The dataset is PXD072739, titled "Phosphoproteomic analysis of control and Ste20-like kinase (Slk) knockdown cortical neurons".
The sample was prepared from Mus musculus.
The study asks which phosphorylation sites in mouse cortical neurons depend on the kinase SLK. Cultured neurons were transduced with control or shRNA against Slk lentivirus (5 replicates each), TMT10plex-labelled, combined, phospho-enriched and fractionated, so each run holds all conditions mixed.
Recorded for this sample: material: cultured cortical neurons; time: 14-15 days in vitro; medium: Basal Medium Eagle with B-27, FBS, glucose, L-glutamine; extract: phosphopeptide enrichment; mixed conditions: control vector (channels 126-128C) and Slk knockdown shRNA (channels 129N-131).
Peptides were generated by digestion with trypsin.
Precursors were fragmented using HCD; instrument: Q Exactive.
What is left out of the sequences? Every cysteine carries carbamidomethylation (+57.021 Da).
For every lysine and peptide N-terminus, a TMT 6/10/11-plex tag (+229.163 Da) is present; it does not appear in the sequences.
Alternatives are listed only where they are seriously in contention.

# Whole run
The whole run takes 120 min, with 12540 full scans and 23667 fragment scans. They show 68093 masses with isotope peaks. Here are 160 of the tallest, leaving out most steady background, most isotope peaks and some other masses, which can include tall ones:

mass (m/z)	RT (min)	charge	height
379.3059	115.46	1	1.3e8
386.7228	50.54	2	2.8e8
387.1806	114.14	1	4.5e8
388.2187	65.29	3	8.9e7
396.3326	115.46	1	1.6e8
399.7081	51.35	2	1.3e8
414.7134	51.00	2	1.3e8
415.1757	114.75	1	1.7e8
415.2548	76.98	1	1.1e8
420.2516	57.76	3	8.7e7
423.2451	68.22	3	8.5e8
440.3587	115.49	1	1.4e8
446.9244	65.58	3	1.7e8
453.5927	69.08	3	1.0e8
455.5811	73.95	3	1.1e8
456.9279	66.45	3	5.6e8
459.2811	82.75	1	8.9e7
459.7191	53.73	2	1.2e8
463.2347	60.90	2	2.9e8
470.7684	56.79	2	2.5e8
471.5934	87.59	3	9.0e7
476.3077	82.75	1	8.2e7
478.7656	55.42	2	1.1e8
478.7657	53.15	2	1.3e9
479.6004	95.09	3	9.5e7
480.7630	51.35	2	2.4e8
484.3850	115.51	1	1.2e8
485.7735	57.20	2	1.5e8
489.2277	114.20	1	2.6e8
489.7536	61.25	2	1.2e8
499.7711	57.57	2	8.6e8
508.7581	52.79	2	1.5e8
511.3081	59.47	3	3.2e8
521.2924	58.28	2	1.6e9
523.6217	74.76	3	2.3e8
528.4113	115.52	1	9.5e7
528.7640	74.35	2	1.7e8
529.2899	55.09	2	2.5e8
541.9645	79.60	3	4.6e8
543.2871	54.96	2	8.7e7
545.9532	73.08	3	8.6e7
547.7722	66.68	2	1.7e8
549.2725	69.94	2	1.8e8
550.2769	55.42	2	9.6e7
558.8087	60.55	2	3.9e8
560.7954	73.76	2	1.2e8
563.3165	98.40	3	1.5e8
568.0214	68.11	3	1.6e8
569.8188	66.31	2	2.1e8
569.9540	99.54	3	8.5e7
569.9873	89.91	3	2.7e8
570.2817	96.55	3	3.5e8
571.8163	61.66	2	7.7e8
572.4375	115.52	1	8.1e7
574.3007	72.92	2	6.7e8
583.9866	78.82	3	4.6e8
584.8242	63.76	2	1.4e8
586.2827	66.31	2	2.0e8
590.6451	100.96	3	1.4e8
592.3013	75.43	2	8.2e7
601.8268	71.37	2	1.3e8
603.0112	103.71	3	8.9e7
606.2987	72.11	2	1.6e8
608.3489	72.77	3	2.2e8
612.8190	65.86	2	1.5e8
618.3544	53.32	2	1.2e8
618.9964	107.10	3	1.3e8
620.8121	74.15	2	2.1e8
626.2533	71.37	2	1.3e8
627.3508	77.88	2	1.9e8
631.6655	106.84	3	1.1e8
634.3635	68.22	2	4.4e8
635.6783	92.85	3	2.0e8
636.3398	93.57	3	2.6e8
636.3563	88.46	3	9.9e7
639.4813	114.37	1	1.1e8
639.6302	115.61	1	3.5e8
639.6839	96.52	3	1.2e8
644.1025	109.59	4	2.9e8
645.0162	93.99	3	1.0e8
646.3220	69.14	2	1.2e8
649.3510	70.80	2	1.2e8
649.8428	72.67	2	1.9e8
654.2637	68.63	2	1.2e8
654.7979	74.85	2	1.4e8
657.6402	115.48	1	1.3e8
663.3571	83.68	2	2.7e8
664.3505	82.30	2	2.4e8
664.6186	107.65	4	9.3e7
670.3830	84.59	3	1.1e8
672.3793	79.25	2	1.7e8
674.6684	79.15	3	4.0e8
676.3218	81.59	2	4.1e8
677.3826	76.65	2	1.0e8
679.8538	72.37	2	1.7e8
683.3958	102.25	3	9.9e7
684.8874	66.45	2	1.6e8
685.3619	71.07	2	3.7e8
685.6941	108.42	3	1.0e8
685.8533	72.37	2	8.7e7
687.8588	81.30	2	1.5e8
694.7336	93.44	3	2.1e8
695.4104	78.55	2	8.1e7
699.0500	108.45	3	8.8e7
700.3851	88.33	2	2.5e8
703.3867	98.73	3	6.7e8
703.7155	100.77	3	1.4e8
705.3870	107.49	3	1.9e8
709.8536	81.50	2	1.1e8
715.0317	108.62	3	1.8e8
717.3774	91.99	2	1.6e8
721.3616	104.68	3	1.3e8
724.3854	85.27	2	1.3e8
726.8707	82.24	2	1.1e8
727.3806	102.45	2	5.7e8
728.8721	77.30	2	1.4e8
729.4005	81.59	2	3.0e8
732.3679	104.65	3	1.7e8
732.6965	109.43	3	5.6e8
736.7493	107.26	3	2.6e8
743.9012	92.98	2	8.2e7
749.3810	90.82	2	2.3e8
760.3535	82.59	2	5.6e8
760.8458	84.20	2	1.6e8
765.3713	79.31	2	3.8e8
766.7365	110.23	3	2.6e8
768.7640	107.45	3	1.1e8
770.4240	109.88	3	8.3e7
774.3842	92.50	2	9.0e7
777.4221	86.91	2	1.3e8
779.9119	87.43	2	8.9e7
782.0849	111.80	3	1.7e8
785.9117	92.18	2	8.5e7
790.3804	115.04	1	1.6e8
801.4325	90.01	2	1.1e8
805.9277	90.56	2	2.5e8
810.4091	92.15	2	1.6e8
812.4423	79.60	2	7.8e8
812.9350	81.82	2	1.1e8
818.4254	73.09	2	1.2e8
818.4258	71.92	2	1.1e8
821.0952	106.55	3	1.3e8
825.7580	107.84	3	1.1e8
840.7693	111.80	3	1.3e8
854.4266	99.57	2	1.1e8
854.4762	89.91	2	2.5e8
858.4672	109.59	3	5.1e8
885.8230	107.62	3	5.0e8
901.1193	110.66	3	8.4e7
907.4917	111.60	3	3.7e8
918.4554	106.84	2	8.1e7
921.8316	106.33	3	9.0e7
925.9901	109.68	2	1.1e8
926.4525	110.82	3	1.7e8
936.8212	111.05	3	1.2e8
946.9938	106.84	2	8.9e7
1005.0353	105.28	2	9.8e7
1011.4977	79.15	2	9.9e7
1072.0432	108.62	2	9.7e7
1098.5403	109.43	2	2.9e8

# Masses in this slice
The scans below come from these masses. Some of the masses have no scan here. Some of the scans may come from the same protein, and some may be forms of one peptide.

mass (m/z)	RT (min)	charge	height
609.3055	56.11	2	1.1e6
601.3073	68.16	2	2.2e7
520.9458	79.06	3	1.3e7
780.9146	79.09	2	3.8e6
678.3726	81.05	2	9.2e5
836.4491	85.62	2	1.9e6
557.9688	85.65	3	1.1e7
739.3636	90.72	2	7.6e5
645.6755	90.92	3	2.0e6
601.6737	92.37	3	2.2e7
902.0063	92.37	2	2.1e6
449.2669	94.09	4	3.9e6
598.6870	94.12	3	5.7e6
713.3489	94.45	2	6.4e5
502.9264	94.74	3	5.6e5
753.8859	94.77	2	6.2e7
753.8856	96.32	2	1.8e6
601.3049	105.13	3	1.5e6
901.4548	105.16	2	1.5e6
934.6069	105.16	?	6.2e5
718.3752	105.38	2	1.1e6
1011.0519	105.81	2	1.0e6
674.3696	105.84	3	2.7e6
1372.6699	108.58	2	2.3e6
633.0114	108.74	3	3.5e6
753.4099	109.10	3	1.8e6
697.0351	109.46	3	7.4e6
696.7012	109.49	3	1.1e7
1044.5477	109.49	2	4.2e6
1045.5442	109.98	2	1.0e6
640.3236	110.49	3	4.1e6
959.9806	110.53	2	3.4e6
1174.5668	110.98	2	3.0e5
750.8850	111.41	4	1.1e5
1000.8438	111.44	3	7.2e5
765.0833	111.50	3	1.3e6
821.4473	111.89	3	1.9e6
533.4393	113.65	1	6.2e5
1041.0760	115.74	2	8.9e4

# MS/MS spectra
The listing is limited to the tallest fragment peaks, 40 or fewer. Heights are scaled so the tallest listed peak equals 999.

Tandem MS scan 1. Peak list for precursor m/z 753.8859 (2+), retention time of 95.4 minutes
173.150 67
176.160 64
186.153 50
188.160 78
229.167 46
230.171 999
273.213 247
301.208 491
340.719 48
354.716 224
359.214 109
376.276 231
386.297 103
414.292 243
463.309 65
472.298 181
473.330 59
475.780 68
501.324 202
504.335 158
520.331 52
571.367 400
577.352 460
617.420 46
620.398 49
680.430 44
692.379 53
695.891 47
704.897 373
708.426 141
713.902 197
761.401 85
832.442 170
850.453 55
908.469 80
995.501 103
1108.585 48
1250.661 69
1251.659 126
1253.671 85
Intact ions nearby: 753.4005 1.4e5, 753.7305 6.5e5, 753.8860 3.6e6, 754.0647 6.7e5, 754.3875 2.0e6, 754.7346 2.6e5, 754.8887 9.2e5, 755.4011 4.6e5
Top hit: ALSFS(+79.97)DGGSK
Chance of being right: 0.99
Identified fragments: 376.28 is y1, 463.31 is y2, 520.33 is y3, 577.35 is y4, 692.38 is y5, 301.21 is b1, 414.29 is b2, 501.32 is b3, 761.40 is y6-H3PO4, 908.47 is y7-H3PO4, 995.50 is y8-H3PO4, 1108.59 is y9-H3PO4, 832.44 is b6-H3PO4, 273.21 is a1, 386.30 is a2, 473.33 is a3, 704.90 is parent-H3PO4++, 230.17 is cleaved tag

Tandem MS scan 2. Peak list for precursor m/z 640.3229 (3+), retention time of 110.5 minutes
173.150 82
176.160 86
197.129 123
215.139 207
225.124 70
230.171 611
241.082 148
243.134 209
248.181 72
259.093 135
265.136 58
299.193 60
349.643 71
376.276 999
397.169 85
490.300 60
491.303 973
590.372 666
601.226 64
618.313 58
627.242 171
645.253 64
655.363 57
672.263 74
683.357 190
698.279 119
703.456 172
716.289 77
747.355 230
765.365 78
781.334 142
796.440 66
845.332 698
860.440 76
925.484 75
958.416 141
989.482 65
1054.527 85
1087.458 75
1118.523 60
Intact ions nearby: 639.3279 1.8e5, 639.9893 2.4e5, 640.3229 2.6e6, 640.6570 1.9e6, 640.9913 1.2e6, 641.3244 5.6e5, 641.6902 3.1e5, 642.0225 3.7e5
Top hit: S(+79.97)M(+15.99)TAELEELVDK
Chance of being right: 0.99
Identified fragments: 376.28 is y1, 491.30 is y2, 590.37 is y3, 703.46 is y4, 397.17 is b1, 645.25 is b3, 716.29 is b4, 845.33 is b5, 958.42 is b6, 1087.46 is b7, 627.24 is b3-H2O, 618.31 is b4-H3PO4, 698.28 is b4-H2O, 747.36 is b5-H3PO4, 781.33 is b5-CH4SO, 860.44 is b6-H3PO4, 989.48 is b7-H3PO4, 1118.52 is b8-H3PO4, 215.14 is int(EL-CO), 225.12 is int(EL-H2O), 241.08 is int(EE-H2O), 243.13 is int(EL), 259.09 is int(EE), 230.17 is cleaved tag

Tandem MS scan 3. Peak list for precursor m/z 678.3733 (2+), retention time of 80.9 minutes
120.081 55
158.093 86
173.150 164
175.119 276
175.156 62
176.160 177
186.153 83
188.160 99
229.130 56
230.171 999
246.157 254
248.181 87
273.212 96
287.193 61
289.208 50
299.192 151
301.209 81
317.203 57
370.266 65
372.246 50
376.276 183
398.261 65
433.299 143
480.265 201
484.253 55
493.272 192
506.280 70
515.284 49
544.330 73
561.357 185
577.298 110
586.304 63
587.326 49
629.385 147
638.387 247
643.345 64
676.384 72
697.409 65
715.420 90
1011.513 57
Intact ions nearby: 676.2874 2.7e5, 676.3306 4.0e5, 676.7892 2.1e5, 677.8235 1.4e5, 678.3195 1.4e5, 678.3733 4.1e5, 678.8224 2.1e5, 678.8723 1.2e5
Top hit: S(+79.97)VLADQGK
Chance of being right: 0.99
Identified fragments: 376.28 is y1, 433.30 is y2, 561.36 is y3, 676.38 is y4, 544.33 is y3-NH3, 398.26 is b2-H3PO4, 697.41 is b5-H3PO4, 629.39 is parent-H3PO4++, 230.17 is cleaved tag

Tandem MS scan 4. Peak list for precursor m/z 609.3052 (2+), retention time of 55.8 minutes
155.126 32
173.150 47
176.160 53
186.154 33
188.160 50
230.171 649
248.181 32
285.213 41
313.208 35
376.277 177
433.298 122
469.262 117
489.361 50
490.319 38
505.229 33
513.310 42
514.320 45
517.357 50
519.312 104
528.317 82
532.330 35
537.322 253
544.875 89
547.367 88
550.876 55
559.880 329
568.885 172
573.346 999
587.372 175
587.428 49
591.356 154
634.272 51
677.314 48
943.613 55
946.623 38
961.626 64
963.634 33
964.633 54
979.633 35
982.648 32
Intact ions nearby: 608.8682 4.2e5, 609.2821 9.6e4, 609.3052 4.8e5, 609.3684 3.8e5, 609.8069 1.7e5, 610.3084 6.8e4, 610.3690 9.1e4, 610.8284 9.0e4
Top hit: M(+15.99)SS(+79.97)PGGK
Chance of being right: 0.70
Alternatives: M(+15.99)S(+79.97)SPGGK, 0.20
Same sequence; the site is what is uncertain.
Identified fragments, assuming the first: 376.28 is y1, 433.30 is y2, 490.32 is y3, 587.37 is y4, 230.17 is cleaved tag

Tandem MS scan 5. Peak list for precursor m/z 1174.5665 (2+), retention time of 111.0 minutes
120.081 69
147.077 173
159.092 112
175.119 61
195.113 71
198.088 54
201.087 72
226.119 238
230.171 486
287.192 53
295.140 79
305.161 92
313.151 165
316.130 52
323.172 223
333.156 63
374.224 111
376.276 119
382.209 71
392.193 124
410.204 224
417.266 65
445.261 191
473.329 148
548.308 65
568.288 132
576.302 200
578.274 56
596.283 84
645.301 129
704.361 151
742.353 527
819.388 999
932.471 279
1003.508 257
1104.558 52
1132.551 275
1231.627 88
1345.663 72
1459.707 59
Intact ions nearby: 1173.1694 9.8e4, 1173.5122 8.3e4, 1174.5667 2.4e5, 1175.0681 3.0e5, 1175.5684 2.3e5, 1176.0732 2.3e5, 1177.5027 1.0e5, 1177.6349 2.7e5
Top hit: GSAMQDLAEVNNFPPQSWQ
Chance of being right: 0.99
Identified fragments: 147.08 is y1, 333.16 is y2, 645.30 is y5, 742.35 is y6, 287.19 is b1, 374.22 is b2, 445.26 is b3, 576.30 is b4, 704.36 is b5, 819.39 is b6, 932.47 is b7, 1003.51 is b8, 1132.55 is b9, 1231.63 is b10, 1345.66 is b11, 1459.71 is b12, 316.13 is y2-NH3, 417.27 is a3, 548.31 is a4, 1104.56 is a9, 195.11 is int(PP), 201.09 is int(AE), 226.12 is int(PQ), 295.14 is int(PQS-H2O), 313.15 is int(PQS), 323.17 is int(PPQ), 410.20 is int(PPQS), 596.28 is int(PPQSW), 120.08 is imm(F), 159.09 is imm(W), 230.17 is cleaved tag

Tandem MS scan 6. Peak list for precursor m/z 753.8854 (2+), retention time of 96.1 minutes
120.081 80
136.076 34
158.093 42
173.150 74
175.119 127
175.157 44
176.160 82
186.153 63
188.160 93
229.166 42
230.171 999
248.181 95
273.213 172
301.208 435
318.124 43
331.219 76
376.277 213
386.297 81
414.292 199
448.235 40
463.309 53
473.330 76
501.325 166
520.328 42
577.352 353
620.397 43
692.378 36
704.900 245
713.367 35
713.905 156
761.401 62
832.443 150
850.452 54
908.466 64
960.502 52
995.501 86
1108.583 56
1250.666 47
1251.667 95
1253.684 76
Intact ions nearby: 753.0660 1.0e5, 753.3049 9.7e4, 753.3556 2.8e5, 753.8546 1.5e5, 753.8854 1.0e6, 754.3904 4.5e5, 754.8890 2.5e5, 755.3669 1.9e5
The same precursor as scan 1. Shared peaks include scan 1's b1, b2, b3, y1, y2, y3, y4 and y5.
Top hit: ALSFS(+79.97)DGGSK
Chance of being right: 0.99
Identified fragments: 376.28 is y1, 463.31 is y2, 520.33 is y3, 577.35 is y4, 692.38 is y5, 301.21 is b1, 414.29 is b2, 501.33 is b3, 761.40 is y6-H3PO4, 908.47 is y7-H3PO4, 995.50 is y8-H3PO4, 1108.58 is y9-H3PO4, 832.44 is b6-H3PO4, 273.21 is a1, 386.30 is a2, 473.33 is a3, 704.90 is parent-H3PO4++, 120.08 is imm(F), 230.17 is cleaved tag

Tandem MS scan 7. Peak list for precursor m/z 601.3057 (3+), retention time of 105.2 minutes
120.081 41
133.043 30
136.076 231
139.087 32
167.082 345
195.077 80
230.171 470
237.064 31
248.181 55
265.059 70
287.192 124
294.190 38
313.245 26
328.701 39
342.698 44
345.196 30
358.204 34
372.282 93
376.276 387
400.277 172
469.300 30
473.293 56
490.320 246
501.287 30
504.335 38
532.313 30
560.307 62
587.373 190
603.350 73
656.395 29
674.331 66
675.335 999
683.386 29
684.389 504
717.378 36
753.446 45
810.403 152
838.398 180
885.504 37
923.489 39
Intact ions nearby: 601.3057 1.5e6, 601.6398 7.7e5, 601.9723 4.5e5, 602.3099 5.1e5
Top hit: GICDYLPS(+79.97)PNK
Chance of being right: 0.99
Identified fragments: 376.28 is y1, 490.32 is y2, 587.37 is y3, 294.19 is y3++, 287.19 is b1, 400.28 is b2, 560.31 is b3, 675.34 is b4, 838.40 is b5, 473.29 is y2-NH3, 656.40 is y4-H3PO4, 328.70 is y4-H3PO4++, 753.45 is y5-H3PO4, 372.28 is a2, 532.31 is a3, 810.40 is a5, 237.06 is int(PS(+79.97)-CO), 265.06 is int(PS(+79.97)), 133.04 is imm(C(cam)), 136.08 is imm(Y), 230.17 is cleaved tag

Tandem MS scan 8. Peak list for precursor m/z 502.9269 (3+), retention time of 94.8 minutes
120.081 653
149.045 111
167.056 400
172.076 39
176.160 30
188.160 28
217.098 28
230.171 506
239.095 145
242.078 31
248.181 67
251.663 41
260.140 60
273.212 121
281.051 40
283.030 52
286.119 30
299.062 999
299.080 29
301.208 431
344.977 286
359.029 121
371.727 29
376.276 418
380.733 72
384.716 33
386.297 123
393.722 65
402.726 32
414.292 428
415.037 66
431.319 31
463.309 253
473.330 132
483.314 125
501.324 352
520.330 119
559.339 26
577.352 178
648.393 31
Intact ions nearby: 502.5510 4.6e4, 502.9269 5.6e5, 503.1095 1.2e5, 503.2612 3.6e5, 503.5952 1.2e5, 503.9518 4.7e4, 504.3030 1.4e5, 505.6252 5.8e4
The same neutral mass as scan 1, in a different charge state. Shared peaks include scan 1's b1, b2, b3, y1, y2, y3 and y4.
Top hit: ALSFS(+79.97)DGGSK
Chance of being right: 0.99
Identified fragments: 376.28 is y1, 463.31 is y2, 520.33 is y3, 577.35 is y4, 301.21 is b1, 414.29 is b2, 501.32 is b3, 648.39 is b4, 251.66 is y3-H2O++, 559.34 is y4-H2O, 483.31 is b3-H2O, 273.21 is a1, 386.30 is a2, 473.33 is a3, 283.03 is int(S(+79.97)D), 120.08 is imm(F), 230.17 is cleaved tag

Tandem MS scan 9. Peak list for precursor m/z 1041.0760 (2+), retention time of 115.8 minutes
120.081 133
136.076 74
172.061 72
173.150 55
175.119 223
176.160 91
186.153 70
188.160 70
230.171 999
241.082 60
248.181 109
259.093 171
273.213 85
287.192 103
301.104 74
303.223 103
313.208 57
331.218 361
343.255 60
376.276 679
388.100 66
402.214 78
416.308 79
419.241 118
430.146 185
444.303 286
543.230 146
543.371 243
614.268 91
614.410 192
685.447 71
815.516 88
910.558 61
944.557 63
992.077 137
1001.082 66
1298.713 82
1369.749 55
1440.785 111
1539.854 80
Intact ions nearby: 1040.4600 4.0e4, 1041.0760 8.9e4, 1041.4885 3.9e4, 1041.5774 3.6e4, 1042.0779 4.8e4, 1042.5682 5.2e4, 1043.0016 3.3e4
Top hit: TIVAAGS(+79.97)VEEAVILPFR
Chance of being right: 0.90
Identified fragments: 175.12 is y1, 419.24 is y3, 815.52 is y7, 944.56 is y8, 331.22 is b1, 444.30 is b2, 543.37 is b3, 614.41 is b4, 685.45 is b5, 402.21 is y3-NH3, 1298.71 is y12-H3PO4, 1369.75 is y13-H3PO4, 1440.79 is y14-H3PO4, 1539.85 is y15-H3PO4, 910.56 is b8-H3PO4, 303.22 is a1, 416.31 is a2, 992.08 is parent-H3PO4++, 241.08 is int(EE-H2O), 259.09 is int(EE), 120.08 is imm(F), 230.17 is cleaved tag

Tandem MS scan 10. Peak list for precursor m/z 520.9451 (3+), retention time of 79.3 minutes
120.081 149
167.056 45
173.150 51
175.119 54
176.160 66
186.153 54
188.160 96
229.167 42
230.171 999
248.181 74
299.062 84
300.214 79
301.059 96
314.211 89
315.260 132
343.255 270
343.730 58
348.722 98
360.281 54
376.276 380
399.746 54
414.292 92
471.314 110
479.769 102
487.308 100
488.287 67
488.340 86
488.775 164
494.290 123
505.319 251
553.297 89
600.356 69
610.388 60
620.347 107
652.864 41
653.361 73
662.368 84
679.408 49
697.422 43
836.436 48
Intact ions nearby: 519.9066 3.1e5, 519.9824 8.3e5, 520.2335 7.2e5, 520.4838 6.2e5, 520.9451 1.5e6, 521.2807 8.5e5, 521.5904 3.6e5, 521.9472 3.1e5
Top hit: LQRS(+79.97)FDEK
Chance of being right: 0.99
Identified fragments: 376.28 is y1, 505.32 is y2, 620.35 is y3, 343.26 is b1, 471.31 is b2, 314.21 is b3++, 487.31 is y2-H2O, 836.44 is y5-H3PO4, 610.39 is b3-NH3, 348.72 is b4-H3PO4++, 479.77 is b6-H3PO4++, 315.26 is a1, 488.29 is parent-H3PO4+++, 120.08 is imm(F), 230.17 is cleaved tag

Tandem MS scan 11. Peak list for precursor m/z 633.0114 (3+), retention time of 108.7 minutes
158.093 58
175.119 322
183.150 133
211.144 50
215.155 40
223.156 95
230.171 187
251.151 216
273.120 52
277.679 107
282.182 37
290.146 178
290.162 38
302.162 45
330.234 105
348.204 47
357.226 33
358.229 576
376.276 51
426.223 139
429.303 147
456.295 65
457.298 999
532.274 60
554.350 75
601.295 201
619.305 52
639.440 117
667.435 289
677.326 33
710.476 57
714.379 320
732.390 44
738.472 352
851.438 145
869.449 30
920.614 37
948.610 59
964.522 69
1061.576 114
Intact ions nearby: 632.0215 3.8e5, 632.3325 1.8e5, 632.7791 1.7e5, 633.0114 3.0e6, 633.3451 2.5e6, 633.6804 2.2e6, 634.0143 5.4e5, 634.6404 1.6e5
Top hit: QVPIAPLHLS(+79.97)LEDR
Chance of being right: 0.99
Identified fragments: 175.12 is y1, 290.15 is y2, 532.27 is y4, 358.23 is b1, 457.30 is b2, 554.35 is b3, 667.44 is b4, 738.47 is b5, 948.61 is b7, 158.09 is y1-NH3, 273.12 is y2-NH3, 601.30 is y5-H3PO4, 714.38 is y6-H3PO4, 851.44 is y7-H3PO4, 426.22 is y7-H3PO4++, 964.52 is y8-H3PO4, 1061.58 is y9-H3PO4, 330.23 is a1, 429.30 is a2, 639.44 is a4, 710.48 is a5, 920.61 is a7, 183.15 is int(PI-CO), 211.14 is int(PI), 223.16 is int(LH-CO), 251.15 is int(LH), 282.18 is int(PIA), 348.20 is int(PLH), 230.17 is cleaved tag

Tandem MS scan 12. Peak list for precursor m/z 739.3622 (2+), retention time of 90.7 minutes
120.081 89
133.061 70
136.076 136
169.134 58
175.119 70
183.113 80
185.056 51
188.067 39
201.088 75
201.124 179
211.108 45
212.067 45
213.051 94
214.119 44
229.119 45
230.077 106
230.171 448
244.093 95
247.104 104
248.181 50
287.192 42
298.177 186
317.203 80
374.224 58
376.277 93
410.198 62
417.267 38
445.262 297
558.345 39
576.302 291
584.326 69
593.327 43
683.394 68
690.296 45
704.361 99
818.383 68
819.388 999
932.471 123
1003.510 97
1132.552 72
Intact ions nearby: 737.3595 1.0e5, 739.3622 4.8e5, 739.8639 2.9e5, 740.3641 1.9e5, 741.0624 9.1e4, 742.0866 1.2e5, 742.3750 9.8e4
Compared with scan 5, the neutral mass is about 870.41 Da lighter. The peaks in common include that scan's b2, b3, b4, b5, b6, b7, b8 and b9.
Top hit: GSAMQDLAEVNN
Chance of being right: 0.99
Identified fragments: 133.06 is y1, 247.10 is y2, 287.19 is b1, 374.22 is b2, 445.26 is b3, 576.30 is b4, 704.36 is b5, 819.39 is b6, 932.47 is b7, 1003.51 is b8, 1132.55 is b9, 230.08 is y2-NH3, 417.27 is a3, 201.09 is int(AE), 201.12 is int(DL-CO), 214.12 is int(VN), 229.12 is int(DL), 244.09 is int(QD), 230.17 is cleaved tag

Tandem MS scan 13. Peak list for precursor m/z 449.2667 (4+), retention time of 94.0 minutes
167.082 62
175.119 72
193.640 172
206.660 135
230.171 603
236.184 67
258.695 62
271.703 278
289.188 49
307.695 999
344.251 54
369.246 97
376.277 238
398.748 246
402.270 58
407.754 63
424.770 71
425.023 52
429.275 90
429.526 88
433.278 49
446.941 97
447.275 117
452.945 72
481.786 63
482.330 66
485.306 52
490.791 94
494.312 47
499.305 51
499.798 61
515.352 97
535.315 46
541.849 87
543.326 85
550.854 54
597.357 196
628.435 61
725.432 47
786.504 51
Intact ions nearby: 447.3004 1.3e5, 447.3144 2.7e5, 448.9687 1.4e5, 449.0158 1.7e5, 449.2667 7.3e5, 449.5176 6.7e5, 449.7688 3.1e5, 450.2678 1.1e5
Top hit: RIDIS(+79.97)PSALRK
Chance of being right: 0.99
Identified fragments: 376.28 is y1, 402.27 is y5++, 193.64 is b1++, 307.70 is b3++, 515.35 is y2-NH3, 628.44 is y3-NH3, 786.50 is y5-NH3, 485.31 is y7-H3PO4++, 541.85 is y8-H3PO4++, 482.33 is b2-NH3, 597.36 is b3-NH3, 398.75 is b5-H3PO4++, 447.28 is b6-H3PO4++, 490.79 is b7-H3PO4++, 424.77 is parent-H3PO4++++, 230.17 is cleaved tag, 425.02 is parent-H3PO4++++ iso1

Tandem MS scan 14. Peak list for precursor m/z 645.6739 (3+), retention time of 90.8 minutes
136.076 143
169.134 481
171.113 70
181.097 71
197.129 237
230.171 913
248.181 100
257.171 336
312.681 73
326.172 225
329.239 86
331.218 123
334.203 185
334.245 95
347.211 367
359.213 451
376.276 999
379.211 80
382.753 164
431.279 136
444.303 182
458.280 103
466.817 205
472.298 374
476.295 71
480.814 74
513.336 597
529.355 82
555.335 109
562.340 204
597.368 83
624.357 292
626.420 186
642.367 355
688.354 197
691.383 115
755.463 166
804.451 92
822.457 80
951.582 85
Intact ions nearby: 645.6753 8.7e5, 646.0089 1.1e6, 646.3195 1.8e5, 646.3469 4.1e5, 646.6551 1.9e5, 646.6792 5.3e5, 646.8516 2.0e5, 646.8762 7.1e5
Top hit: EIM(+15.99)S(+79.97)PTPVELHK
Chance of being right: 0.85
Alternatives: EIM(+15.99)SPT(+79.97)PVELHK, 0.15
Same sequence; the site is what is uncertain.
Identified fragments, assuming the first: 376.28 is y1, 513.34 is y2, 257.17 is y2++, 626.42 is y3, 755.46 is y4, 951.58 is y6, 476.30 is y6++, 359.21 is b1, 472.30 is b2, 555.34 is b3-CH4SO, 688.35 is b4-H3PO4, 331.22 is a1, 444.30 is a2, 169.13 is int(PV-CO), 197.13 is int(PV), 326.17 is int(PVE), 230.17 is cleaved tag

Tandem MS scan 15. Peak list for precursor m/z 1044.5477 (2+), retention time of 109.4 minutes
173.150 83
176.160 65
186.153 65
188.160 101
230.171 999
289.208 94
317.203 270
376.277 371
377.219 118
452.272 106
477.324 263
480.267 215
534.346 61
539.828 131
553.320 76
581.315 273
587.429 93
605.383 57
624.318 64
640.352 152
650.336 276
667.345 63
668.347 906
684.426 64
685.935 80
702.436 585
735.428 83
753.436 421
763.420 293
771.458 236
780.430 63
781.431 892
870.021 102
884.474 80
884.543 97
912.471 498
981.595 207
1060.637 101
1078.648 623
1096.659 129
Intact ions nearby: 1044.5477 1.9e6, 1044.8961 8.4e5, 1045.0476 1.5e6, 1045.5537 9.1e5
Top hit: SYTSLMPPLS(+79.97)PQTK
Chance of being right: 0.99
Identified fragments: 376.28 is y1, 477.32 is y2, 605.38 is y3, 702.44 is y4, 317.20 is b1, 480.27 is b2, 581.32 is b3, 668.35 is b4, 781.43 is b5, 912.47 is b6, 684.43 is y4-H2O, 771.46 is y5-H3PO4, 884.54 is y6-H3PO4, 981.60 is y7-H3PO4, 1078.65 is y8-H3PO4, 539.83 is y8-H3PO4++, 650.34 is b4-H2O, 763.42 is b5-H2O, 289.21 is a1, 452.27 is a2, 553.32 is a3, 640.35 is a4, 753.44 is a5, 884.47 is a6, 230.17 is cleaved tag

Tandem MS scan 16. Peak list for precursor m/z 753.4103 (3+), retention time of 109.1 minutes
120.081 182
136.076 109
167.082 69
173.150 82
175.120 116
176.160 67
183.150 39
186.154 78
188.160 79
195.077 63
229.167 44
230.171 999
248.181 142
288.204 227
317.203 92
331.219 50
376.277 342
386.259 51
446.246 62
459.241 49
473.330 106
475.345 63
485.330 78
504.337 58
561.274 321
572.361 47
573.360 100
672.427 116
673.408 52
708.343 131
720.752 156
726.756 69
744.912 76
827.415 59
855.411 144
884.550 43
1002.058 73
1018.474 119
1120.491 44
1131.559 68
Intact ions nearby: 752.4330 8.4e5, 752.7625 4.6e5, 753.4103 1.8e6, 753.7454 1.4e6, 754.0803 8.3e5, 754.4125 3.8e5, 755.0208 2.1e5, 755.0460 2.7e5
Top hit: SEDFFYIKVS(+79.97)QK
Chance of being right: 0.99
Identified fragments: 376.28 is y1, 504.34 is y2, 317.20 is b1, 446.25 is b2, 561.27 is b3, 708.34 is b4, 855.41 is b5, 1018.47 is b6, 1131.56 is b7, 744.91 is b8++, 573.36 is y3-H3PO4, 672.43 is y4-H3PO4, 827.42 is a5, 720.75 is parent-H3PO4+++, 120.08 is imm(F), 136.08 is imm(Y), 230.17 is cleaved tag

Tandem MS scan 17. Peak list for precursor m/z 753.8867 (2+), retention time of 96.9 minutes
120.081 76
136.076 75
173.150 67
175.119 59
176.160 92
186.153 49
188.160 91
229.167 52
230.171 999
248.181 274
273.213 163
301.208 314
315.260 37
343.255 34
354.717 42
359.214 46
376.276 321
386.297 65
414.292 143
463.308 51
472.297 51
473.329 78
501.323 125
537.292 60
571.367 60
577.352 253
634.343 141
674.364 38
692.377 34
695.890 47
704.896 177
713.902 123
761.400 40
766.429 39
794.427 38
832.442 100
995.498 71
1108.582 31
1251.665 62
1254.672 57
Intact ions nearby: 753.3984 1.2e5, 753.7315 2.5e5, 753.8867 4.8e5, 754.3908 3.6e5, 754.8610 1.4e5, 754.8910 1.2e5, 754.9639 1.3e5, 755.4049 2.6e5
Same neutral mass as scan 8, in a different charge state, but 2 min later. Recurring here: that scan's b1, b2, b3, y1, y2 and y4.
Top hit: ALSFS(+79.97)DGGSK
Chance of being right: 0.99
Identified fragments: 376.28 is y1, 463.31 is y2, 577.35 is y4, 692.38 is y5, 301.21 is b1, 414.29 is b2, 501.32 is b3, 674.36 is y5-H2O, 761.40 is y6-H3PO4, 995.50 is y8-H3PO4, 1108.58 is y9-H3PO4, 832.44 is b6-H3PO4, 273.21 is a1, 386.30 is a2, 473.33 is a3, 704.90 is parent-H3PO4++, 120.08 is imm(F), 230.17 is cleaved tag

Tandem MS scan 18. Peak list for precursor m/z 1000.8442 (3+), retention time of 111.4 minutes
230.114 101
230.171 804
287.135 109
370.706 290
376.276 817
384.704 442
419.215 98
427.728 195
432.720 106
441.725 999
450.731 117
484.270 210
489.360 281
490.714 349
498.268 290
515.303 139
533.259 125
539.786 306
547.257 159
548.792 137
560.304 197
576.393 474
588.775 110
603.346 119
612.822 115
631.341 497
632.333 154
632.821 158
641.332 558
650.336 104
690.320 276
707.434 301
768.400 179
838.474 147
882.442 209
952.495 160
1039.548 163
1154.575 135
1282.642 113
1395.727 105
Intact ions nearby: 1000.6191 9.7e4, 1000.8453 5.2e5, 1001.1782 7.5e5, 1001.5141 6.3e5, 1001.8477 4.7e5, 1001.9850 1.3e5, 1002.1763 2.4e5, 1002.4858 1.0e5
Top hit: FGGS(+79.97)AHNITQGIILQDSNMMSLK
Chance of being right: 0.99
Identified fragments: 376.28 is y1, 489.36 is y2, 576.39 is y3, 707.43 is y4, 838.47 is y5, 1039.55 is y7, 1154.58 is y8, 1282.64 is y9, 1395.73 is y10, 490.71 is b7++, 547.26 is b8++, 690.32 is b11++, 632.82 is y9-H2O++, 560.30 is b4-H3PO4, 631.34 is b5-H3PO4, 768.40 is b6-H3PO4, 384.70 is b6-H3PO4++, 882.44 is b7-H3PO4, 441.73 is b7-H3PO4++, 498.27 is b8-H3PO4++, 548.79 is b9-H3PO4++, 588.78 is b9-H2O++, 612.82 is b10-H3PO4++, 641.33 is b11-H3PO4++, 230.11 is int(TQ), 287.14 is int(TQG), 230.17 is cleaved tag

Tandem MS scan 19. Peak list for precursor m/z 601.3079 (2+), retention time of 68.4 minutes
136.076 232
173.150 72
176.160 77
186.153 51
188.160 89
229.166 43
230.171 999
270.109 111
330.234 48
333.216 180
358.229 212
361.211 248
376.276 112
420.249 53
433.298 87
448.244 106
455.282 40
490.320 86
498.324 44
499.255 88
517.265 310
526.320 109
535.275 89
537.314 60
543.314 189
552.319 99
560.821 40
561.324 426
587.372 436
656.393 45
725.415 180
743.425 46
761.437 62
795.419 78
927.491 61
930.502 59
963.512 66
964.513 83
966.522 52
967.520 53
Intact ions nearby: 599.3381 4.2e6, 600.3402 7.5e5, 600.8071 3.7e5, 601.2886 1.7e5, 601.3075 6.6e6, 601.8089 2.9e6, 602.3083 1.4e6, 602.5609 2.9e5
Top hit: MSS(+79.97)PGGK
Chance of being right: 0.99
Identified fragments: 376.28 is y1, 433.30 is y2, 490.32 is y3, 587.37 is y4, 361.21 is b1, 448.24 is b2, 656.39 is y5-H3PO4, 743.43 is y6-H3PO4, 517.27 is b3-H3PO4, 333.22 is a1, 420.25 is a2, 552.32 is parent-H3PO4++, 230.17 is cleaved tag

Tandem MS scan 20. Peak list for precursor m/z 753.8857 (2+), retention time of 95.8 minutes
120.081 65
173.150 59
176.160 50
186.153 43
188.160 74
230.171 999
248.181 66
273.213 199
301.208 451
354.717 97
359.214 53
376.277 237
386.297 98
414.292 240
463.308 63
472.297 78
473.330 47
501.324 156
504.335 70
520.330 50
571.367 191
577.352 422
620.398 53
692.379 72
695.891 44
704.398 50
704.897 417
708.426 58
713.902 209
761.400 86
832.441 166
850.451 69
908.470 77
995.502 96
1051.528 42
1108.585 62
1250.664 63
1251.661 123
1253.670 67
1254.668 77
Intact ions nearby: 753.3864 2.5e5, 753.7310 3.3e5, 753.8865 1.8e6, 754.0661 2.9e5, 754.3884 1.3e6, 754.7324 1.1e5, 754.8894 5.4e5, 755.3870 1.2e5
The same precursor as scan 1 and at about the same time. Shared peaks include scan 1's b1, b2, b3, y1, y2, y3, y4 and y5.
Top hit: ALSFS(+79.97)DGGSK
Chance of being right: 0.99
Identified fragments: 376.28 is y1, 463.31 is y2, 520.33 is y3, 577.35 is y4, 692.38 is y5, 301.21 is b1, 414.29 is b2, 501.32 is b3, 761.40 is y6-H3PO4, 908.47 is y7-H3PO4, 995.50 is y8-H3PO4, 1108.59 is y9-H3PO4, 832.44 is b6-H3PO4, 273.21 is a1, 386.30 is a2, 473.33 is a3, 704.90 is parent-H3PO4++, 120.08 is imm(F), 230.17 is cleaved tag

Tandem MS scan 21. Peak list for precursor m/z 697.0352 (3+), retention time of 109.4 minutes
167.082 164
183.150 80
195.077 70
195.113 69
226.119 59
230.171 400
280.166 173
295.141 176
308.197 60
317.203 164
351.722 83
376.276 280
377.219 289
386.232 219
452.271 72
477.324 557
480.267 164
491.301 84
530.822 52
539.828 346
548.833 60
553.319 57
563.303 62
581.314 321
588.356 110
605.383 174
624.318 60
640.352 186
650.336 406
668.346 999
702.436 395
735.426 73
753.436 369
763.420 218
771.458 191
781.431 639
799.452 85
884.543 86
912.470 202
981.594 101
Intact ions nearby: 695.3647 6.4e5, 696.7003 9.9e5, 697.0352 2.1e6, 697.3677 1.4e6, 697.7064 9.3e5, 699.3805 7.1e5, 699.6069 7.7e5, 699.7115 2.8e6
Top hit: SYTSLMPPLS(+79.97)PQTK via the M+1 peak
Chance of being right: 0.99
Identified fragments: 376.28 is y1, 477.32 is y2, 605.38 is y3, 702.44 is y4, 351.72 is y4++, 317.20 is b1, 480.27 is b2, 581.31 is b3, 668.35 is b4, 781.43 is b5, 912.47 is b6, 588.36 is y3-NH3, 771.46 is y5-H3PO4, 386.23 is y5-H3PO4++, 884.54 is y6-H3PO4, 981.59 is y7-H3PO4, 491.30 is y7-H3PO4++, 539.83 is y8-H3PO4++, 563.30 is b3-H2O, 650.34 is b4-H2O, 763.42 is b5-H2O, 452.27 is a2, 553.32 is a3, 640.35 is a4, 753.44 is a5, 195.11 is int(PP), 226.12 is int(PQ), 308.20 is int(PPL), 230.17 is cleaved tag

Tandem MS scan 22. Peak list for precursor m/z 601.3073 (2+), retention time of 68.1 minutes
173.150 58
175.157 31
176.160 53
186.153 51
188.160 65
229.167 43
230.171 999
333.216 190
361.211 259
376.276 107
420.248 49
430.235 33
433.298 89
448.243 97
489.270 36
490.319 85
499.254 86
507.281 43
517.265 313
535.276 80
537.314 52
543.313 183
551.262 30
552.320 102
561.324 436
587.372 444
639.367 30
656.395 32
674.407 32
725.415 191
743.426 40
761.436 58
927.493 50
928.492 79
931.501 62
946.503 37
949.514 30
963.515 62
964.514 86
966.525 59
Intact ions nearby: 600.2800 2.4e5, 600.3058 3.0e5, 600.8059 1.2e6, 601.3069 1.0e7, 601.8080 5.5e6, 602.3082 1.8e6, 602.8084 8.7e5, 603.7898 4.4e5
The same precursor as scan 19 and at about the same time. The peaks in common include that scan's b1, b2, y1, y2, y3 and y4.
Top hit: MSS(+79.97)PGGK
Chance of being right: 0.90
Alternatives: MS(+79.97)SPGGK, 0.05
Same sequence; the site is what is uncertain.
Identified fragments, assuming the first: 376.28 is y1, 433.30 is y2, 490.32 is y3, 587.37 is y4, 361.21 is b1, 448.24 is b2, 656.40 is y5-H3PO4, 743.43 is y6-H3PO4, 430.24 is b2-H2O, 517.27 is b3-H3PO4, 333.22 is a1, 420.25 is a2, 552.32 is parent-H3PO4++, 230.17 is cleaved tag

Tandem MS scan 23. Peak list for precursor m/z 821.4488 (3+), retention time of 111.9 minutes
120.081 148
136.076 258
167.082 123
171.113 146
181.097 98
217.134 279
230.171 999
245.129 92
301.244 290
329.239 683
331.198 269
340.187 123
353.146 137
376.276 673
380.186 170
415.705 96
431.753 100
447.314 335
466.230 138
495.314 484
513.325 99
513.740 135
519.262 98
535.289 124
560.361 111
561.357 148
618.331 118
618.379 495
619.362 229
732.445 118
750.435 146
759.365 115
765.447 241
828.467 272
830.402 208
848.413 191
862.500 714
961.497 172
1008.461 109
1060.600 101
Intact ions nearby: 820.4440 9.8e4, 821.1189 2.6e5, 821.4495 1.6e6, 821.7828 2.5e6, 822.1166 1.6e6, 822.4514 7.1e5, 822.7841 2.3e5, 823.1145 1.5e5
Top hit: VPS(+79.97)PSALLVDNPTPFGNAK
Chance of being right: 0.85
Identified fragments: 376.28 is y1, 447.31 is y2, 561.36 is y3, 618.38 is y4, 765.45 is y5, 862.50 is y6, 431.75 is y6++, 1060.60 is y8, 329.24 is b1, 848.41 is b6, 961.50 is b7, 495.31 is b3-H3PO4, 759.37 is b5-H2O, 750.44 is b6-H3PO4, 830.40 is b6-H2O, 301.24 is a1, 217.13 is int(PF-CO), 245.13 is int(PF), 120.08 is imm(F), 230.17 is cleaved tag

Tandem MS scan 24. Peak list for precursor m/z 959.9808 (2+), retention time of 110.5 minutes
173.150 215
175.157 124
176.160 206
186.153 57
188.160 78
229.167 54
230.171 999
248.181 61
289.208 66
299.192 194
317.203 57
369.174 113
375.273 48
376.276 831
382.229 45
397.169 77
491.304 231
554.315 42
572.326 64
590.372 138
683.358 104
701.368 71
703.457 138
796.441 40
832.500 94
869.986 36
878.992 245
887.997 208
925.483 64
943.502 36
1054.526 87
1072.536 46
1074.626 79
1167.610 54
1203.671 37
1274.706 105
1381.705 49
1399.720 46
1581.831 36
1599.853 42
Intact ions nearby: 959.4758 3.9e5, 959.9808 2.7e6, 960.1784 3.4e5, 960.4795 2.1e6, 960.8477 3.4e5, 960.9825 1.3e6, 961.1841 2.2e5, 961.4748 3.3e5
The same neutral mass as scan 2, in a different charge state and at about the same time. The peaks in common include scan 2's b1, y1, y2, y3 and y4.
Top hit: S(+79.97)M(+15.99)TAELEELVDK
Chance of being right: 0.90
Alternatives: SM(+15.99)T(+79.97)AELEELVDK, 0.05
Same sequence; the site is what is uncertain.
Identified fragments, assuming the first: 376.28 is y1, 491.30 is y2, 590.37 is y3, 703.46 is y4, 832.50 is y5, 1074.63 is y7, 1203.67 is y8, 1274.71 is y9, 397.17 is b1, 369.17 is a1, 230.17 is cleaved tag

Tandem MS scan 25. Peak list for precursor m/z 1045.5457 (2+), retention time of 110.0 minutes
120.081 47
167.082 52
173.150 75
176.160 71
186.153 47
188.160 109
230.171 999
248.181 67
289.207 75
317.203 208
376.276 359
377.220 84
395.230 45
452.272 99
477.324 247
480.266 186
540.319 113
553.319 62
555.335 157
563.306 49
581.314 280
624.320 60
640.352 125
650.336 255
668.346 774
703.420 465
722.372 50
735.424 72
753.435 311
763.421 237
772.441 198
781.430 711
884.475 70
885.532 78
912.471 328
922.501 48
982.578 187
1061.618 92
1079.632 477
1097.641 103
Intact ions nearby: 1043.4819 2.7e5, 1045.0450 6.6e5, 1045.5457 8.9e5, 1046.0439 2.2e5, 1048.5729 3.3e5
Top hit: SYTSLMPPLS(+79.97)PQ(+0.98)TK via the M+1 peak
Chance of being right: 0.90
Identified fragments: 376.28 is y1, 477.32 is y2, 703.42 is y4, 317.20 is b1, 480.27 is b2, 581.31 is b3, 668.35 is b4, 781.43 is b5, 912.47 is b6, 772.44 is y5-H3PO4, 885.53 is y6-H3PO4, 982.58 is y7-H3PO4, 1079.63 is y8-H3PO4, 540.32 is y8-H3PO4++, 563.31 is b3-H2O, 650.34 is b4-H2O, 763.42 is b5-H2O, 289.21 is a1, 452.27 is a2, 553.32 is a3, 640.35 is a4, 753.44 is a5, 884.48 is a6, 230.17 is cleaved tag

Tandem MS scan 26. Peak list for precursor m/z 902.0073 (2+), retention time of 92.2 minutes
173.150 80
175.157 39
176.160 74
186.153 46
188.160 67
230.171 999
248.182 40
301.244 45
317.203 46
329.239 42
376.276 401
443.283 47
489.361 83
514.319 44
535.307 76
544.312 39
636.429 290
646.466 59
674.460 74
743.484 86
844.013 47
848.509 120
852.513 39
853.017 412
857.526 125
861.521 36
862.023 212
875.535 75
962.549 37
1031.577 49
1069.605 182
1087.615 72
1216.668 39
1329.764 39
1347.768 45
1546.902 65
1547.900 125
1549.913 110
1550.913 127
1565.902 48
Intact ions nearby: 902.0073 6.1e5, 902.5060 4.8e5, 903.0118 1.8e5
Top hit: SKS(+79.97)NPDFLK
Chance of being right: 0.99
Identified fragments: 376.28 is y1, 489.36 is y2, 636.43 is y3, 848.51 is y5, 962.55 is y6, 317.20 is b1, 674.46 is b2, 1031.58 is y7-H3PO4, 743.48 is b3-H3PO4, 857.53 is b4-H3PO4, 1069.61 is b6-H3PO4, 535.31 is b6-H3PO4++, 1216.67 is b7-H3PO4, 1329.76 is b8-H3PO4, 646.47 is a2, 853.02 is parent-H3PO4++, 230.17 is cleaved tag

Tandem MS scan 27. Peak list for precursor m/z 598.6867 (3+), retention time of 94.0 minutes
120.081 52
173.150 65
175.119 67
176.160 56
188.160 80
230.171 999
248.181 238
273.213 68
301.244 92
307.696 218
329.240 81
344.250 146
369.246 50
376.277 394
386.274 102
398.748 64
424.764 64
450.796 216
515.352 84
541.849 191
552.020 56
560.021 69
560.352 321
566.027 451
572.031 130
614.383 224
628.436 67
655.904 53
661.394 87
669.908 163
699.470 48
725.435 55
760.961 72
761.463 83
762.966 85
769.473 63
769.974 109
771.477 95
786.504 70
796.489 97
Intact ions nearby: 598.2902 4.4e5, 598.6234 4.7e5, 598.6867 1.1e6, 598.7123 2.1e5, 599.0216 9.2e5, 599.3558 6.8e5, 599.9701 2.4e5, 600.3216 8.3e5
Top hit: RIDIS(+79.97)PSALRK
Chance of being right: 0.90
Identified fragments: 376.28 is y1, 450.80 is y6++, 386.27 is b1, 614.38 is b3, 307.70 is b3++, 515.35 is y2-NH3, 628.44 is y3-NH3, 699.47 is y4-NH3, 786.50 is y5-NH3, 541.85 is y8-H3PO4++, 655.90 is y10-H3PO4++, 796.49 is b5-H3PO4, 398.75 is b5-H3PO4++, 566.03 is parent-H3PO4+++, 230.17 is cleaved tag

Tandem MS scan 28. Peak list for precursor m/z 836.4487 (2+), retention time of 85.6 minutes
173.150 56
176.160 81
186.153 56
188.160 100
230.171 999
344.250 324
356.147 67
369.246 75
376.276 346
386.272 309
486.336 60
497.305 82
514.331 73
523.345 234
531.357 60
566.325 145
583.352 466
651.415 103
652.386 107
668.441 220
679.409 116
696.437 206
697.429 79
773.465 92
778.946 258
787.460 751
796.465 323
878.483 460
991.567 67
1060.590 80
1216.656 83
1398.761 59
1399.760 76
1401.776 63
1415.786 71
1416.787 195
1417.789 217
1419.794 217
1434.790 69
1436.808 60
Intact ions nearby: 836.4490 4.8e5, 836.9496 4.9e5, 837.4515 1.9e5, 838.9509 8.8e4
Top hit: RQS(+79.97)IPEEFK
Chance of being right: 0.99
Identified fragments: 376.28 is y1, 523.35 is y2, 652.39 is y3, 878.48 is y5, 991.57 is y6, 386.27 is b1, 514.33 is b2, 1060.59 is y7-H3PO4, 497.31 is b2-NH3, 583.35 is b3-H3PO4, 696.44 is b4-H3PO4, 486.34 is a2, 787.46 is parent-H3PO4++, 356.15 is int(PEE), 230.17 is cleaved tag

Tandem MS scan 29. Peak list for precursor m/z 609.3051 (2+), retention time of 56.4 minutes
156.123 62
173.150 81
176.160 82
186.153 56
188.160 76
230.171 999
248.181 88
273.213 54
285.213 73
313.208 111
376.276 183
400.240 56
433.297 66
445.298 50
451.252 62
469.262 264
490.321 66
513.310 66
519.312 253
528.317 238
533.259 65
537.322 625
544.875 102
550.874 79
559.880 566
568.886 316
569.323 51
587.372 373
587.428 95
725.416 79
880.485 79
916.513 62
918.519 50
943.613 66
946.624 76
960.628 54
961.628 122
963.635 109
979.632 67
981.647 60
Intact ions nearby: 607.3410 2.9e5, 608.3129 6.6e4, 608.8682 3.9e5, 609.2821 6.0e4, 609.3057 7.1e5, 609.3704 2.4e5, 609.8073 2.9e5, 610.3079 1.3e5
Relative to scan 19, this peptide measures about 15.99 Da heavier. Recurring here: that scan's y1, y2, y3 and y4.
Top hit: M(+15.99)SS(+79.97)PGGK
Chance of being right: 0.75
Alternatives: M(+15.99)S(+79.97)SPGGK, 0.15
Same sequence; the site is what is uncertain.
Identified fragments, assuming the first: 376.28 is y1, 433.30 is y2, 490.32 is y3, 587.37 is y4, 400.24 is b2-CH4SO, 533.26 is b3-H3PO4, 230.17 is cleaved tag

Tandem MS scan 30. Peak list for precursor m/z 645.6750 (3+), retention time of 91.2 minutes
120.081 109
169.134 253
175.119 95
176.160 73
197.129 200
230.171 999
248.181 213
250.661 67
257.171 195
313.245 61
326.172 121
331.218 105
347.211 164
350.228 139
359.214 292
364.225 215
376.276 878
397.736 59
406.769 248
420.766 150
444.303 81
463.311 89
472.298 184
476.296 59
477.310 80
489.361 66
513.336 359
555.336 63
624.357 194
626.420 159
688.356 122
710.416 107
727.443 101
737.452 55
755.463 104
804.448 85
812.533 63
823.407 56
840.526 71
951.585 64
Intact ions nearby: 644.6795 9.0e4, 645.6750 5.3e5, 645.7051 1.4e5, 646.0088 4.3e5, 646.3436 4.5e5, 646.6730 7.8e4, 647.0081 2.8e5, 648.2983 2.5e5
The same precursor as scan 14 and at about the same time. Recurring here: scan 14's b2, y1, y2, y2++, y3, y4, y6 and y6++.
Top hit: EIM(+15.99)S(+79.97)PTPVELHK
Chance of being right: 0.75
Alternatives: EIM(+15.99)SPT(+79.97)PVELHK, 0.25
Same sequence; the site is what is uncertain.
Identified fragments, assuming the first: 376.28 is y1, 513.34 is y2, 257.17 is y2++, 626.42 is y3, 755.46 is y4, 951.59 is y6, 476.30 is y6++, 359.21 is b1, 472.30 is b2, 737.45 is y4-H2O, 555.34 is b3-CH4SO, 688.36 is b4-H3PO4, 331.22 is a1, 444.30 is a2, 326.17 is int(PVE), 230.17 is cleaved tag

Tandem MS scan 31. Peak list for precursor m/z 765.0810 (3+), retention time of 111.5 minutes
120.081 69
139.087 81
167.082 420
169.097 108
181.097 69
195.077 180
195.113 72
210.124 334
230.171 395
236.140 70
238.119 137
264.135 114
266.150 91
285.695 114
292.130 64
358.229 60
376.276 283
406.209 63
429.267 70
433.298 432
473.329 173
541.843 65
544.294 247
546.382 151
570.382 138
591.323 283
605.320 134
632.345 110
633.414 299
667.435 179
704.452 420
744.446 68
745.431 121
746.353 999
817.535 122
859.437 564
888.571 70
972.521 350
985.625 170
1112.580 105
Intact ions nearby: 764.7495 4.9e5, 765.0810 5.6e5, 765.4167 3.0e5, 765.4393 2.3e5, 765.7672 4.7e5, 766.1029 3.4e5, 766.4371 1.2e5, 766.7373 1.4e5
Top hit: GAADSDLLAS(+79.97)PPAIASLGK via the M+1 peak
Chance of being right: 0.99
Identified fragments: 376.28 is y1, 433.30 is y2, 546.38 is y3, 633.41 is y4, 704.45 is y5, 817.54 is y6, 888.57 is y7, 985.63 is y8, 541.84 is y9++, 358.23 is b2, 429.27 is b3, 544.29 is b4, 746.35 is b6, 859.44 is b7, 972.52 is b8, 1112.58 is b10-H3PO4, 169.10 is int(PA), 195.11 is int(PP), 266.15 is int(PPA), 230.17 is cleaved tag

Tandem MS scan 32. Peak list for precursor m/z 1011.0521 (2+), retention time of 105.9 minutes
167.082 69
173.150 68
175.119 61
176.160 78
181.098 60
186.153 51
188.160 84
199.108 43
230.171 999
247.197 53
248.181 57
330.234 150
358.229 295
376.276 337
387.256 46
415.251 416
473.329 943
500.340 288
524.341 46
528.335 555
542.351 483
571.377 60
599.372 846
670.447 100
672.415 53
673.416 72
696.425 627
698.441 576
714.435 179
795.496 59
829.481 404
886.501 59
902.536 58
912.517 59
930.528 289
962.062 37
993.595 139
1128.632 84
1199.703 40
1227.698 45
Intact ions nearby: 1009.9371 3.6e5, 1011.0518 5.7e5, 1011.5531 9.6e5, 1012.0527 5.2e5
Top hit: QGIAVMTPTVPGS(+79.97)PK
Chance of being right: 0.99
Identified fragments: 376.28 is y1, 473.33 is y2, 358.23 is b1, 415.25 is b2, 528.34 is b3, 599.37 is b4, 698.44 is b5, 829.48 is b6, 930.53 is b7, 1128.63 is b9, 1227.70 is b10, 542.35 is y3-H3PO4, 696.43 is y5-H3PO4, 795.50 is y6-H3PO4, 993.60 is y8-H3PO4, 912.52 is b7-H2O, 330.23 is a1, 387.26 is a2, 500.34 is a3, 571.38 is a4, 670.45 is a5, 902.54 is a7, 1199.70 is a10, 962.06 is parent-H3PO4++, 181.10 is int(TP-H2O), 199.11 is int(TP), 230.17 is cleaved tag

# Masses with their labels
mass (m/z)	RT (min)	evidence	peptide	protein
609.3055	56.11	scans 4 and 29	M(+15.99)SS(+79.97)PGGK (site uncertain)	Raph1
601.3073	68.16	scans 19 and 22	MSS(+79.97)PGGK	Raph1
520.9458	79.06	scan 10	LQRS(+79.97)FDEK	Lzts1
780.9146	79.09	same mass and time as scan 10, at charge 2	LQRS(+79.97)FDEK	Lzts1
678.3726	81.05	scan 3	S(+79.97)VLADQGK	Bclaf1
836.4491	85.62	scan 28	RQS(+79.97)IPEEFK	Grip1
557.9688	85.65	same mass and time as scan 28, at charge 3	RQS(+79.97)IPEEFK	Grip1
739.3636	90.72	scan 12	GSAMQDLAEVNN	Ap1g1
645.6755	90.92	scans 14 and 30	EIM(+15.99)S(+79.97)PTPVELHK (site uncertain)	Grip1
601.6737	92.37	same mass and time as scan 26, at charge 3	SKS(+79.97)NPDFLK	Mprip
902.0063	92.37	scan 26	SKS(+79.97)NPDFLK	Mprip
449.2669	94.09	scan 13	RIDIS(+79.97)PSALRK	Bclaf1
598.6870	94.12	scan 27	RIDIS(+79.97)PSALRK	Bclaf1
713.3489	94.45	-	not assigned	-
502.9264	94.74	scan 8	ALSFS(+79.97)DGGSK	Lzts1
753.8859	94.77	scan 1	ALSFS(+79.97)DGGSK	Lzts1
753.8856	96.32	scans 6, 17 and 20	ALSFS(+79.97)DGGSK	Lzts1
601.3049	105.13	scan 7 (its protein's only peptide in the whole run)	GICDYLPS(+79.97)PNK	Ankle2 (rests on one peptide)
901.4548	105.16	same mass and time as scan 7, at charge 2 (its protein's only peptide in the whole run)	GICDYLPS(+79.97)PNK	Ankle2 (rests on one peptide)
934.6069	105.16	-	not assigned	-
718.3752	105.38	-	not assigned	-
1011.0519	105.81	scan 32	QGIAVMTPTVPGS(+79.97)PK	Shank2 (or a close relative)
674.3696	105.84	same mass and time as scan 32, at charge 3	QGIAVMTPTVPGS(+79.97)PK	Shank2 (or a close relative)
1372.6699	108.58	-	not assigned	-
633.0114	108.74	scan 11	QVPIAPLHLS(+79.97)LEDR	Mprip
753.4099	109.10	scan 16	SEDFFYIKVS(+79.97)QK	Lzts1
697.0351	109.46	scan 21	SYTSLMPPLS(+79.97)PQTK via the M+1 peak	Raph1
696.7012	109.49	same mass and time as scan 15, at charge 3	SYTSLMPPLS(+79.97)PQTK	Raph1
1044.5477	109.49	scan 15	SYTSLMPPLS(+79.97)PQTK	Raph1
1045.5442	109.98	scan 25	SYTSLMPPLS(+79.97)PQ(+0.98)TK via the M+1 peak	Raph1
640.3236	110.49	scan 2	S(+79.97)M(+15.99)TAELEELVDK	Shank2 (or a close relative)
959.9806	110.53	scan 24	S(+79.97)M(+15.99)TAELEELVDK (site uncertain)	Shank2 (or a close relative)
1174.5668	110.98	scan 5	GSAMQDLAEVNNFPPQSWQ	Ap1g1
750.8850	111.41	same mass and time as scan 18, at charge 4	FGGS(+79.97)AHNITQGIILQDSNMMSLK	Lzts1
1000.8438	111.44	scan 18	FGGS(+79.97)AHNITQGIILQDSNMMSLK	Lzts1
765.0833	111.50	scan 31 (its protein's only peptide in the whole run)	GAADSDLLAS(+79.97)PPAIASLGK via the M+1 peak	Ankle2 (rests on one peptide)
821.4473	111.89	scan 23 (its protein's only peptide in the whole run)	VPS(+79.97)PSALLVDNPTPFGNAK	Sh3bp4 (rests on one peptide)
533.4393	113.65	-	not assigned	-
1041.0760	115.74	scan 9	TIVAAGS(+79.97)VEEAVILPFR	Shank2 (or a close relative)

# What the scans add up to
- Scans 1, 6, 8, 10, 16, 17, 18 and 20: 4 peptides of Leucine zipper putative tumor suppressor 1 (Lzts1, P60853). These scans cover residues 62-73, 206-238 and 280-287 of its 599 residues.
- Scans 2, 9, 24 and 32: 3 peptides of Isoform 2 of SH3 and multiple ankyrin repeat domains protein 2 (Shank2, Q80Z38-2). These scans cover residues 372-383, 440-454 and 995-1011 of its 1472 residues. Each could also come from a close relative.
- Scans 3, 13 and 27: 2 peptides of Bcl-2-associated transcription factor 1 (Bclaf1, Q8K019). These scans cover residues 412-419 and 652-662 of its 919 residues.
- Scans 4, 15, 19, 21, 22, 25 and 29: 2 peptides of Ras association (RalGDS/AF-6) and pleckstrin homology domains 1 (Raph1, F2Z3U3). These scans cover residues 602-615 and 978-984 of its 1266 residues.
- Scans 5 and 12: 2 peptides of AP-1 complex subunit gamma-1 (Ap1g1, P22892). These scans cover residues 804-822 of its 822 residues.
- Scans 7 and 31: 2 peptides of Ankyrin repeat and LEM domain-containing protein 2 (Ankle2, Q6P1H6). These scans cover residues 259-269 and 780-798 of its 964 residues.
- Scans 11 and 26: 2 peptides of Myosin phosphatase Rho-interacting protein (Mprip, P97434). These scans cover residues 652-665 and 990-998 of its 1024 residues.
- Scans 14, 28 and 30: 2 peptides of Glutamate receptor-interacting protein 1 (Grip1, Q925T6). These scans cover residues 41-49 and 992-1003 of its 1127 residues.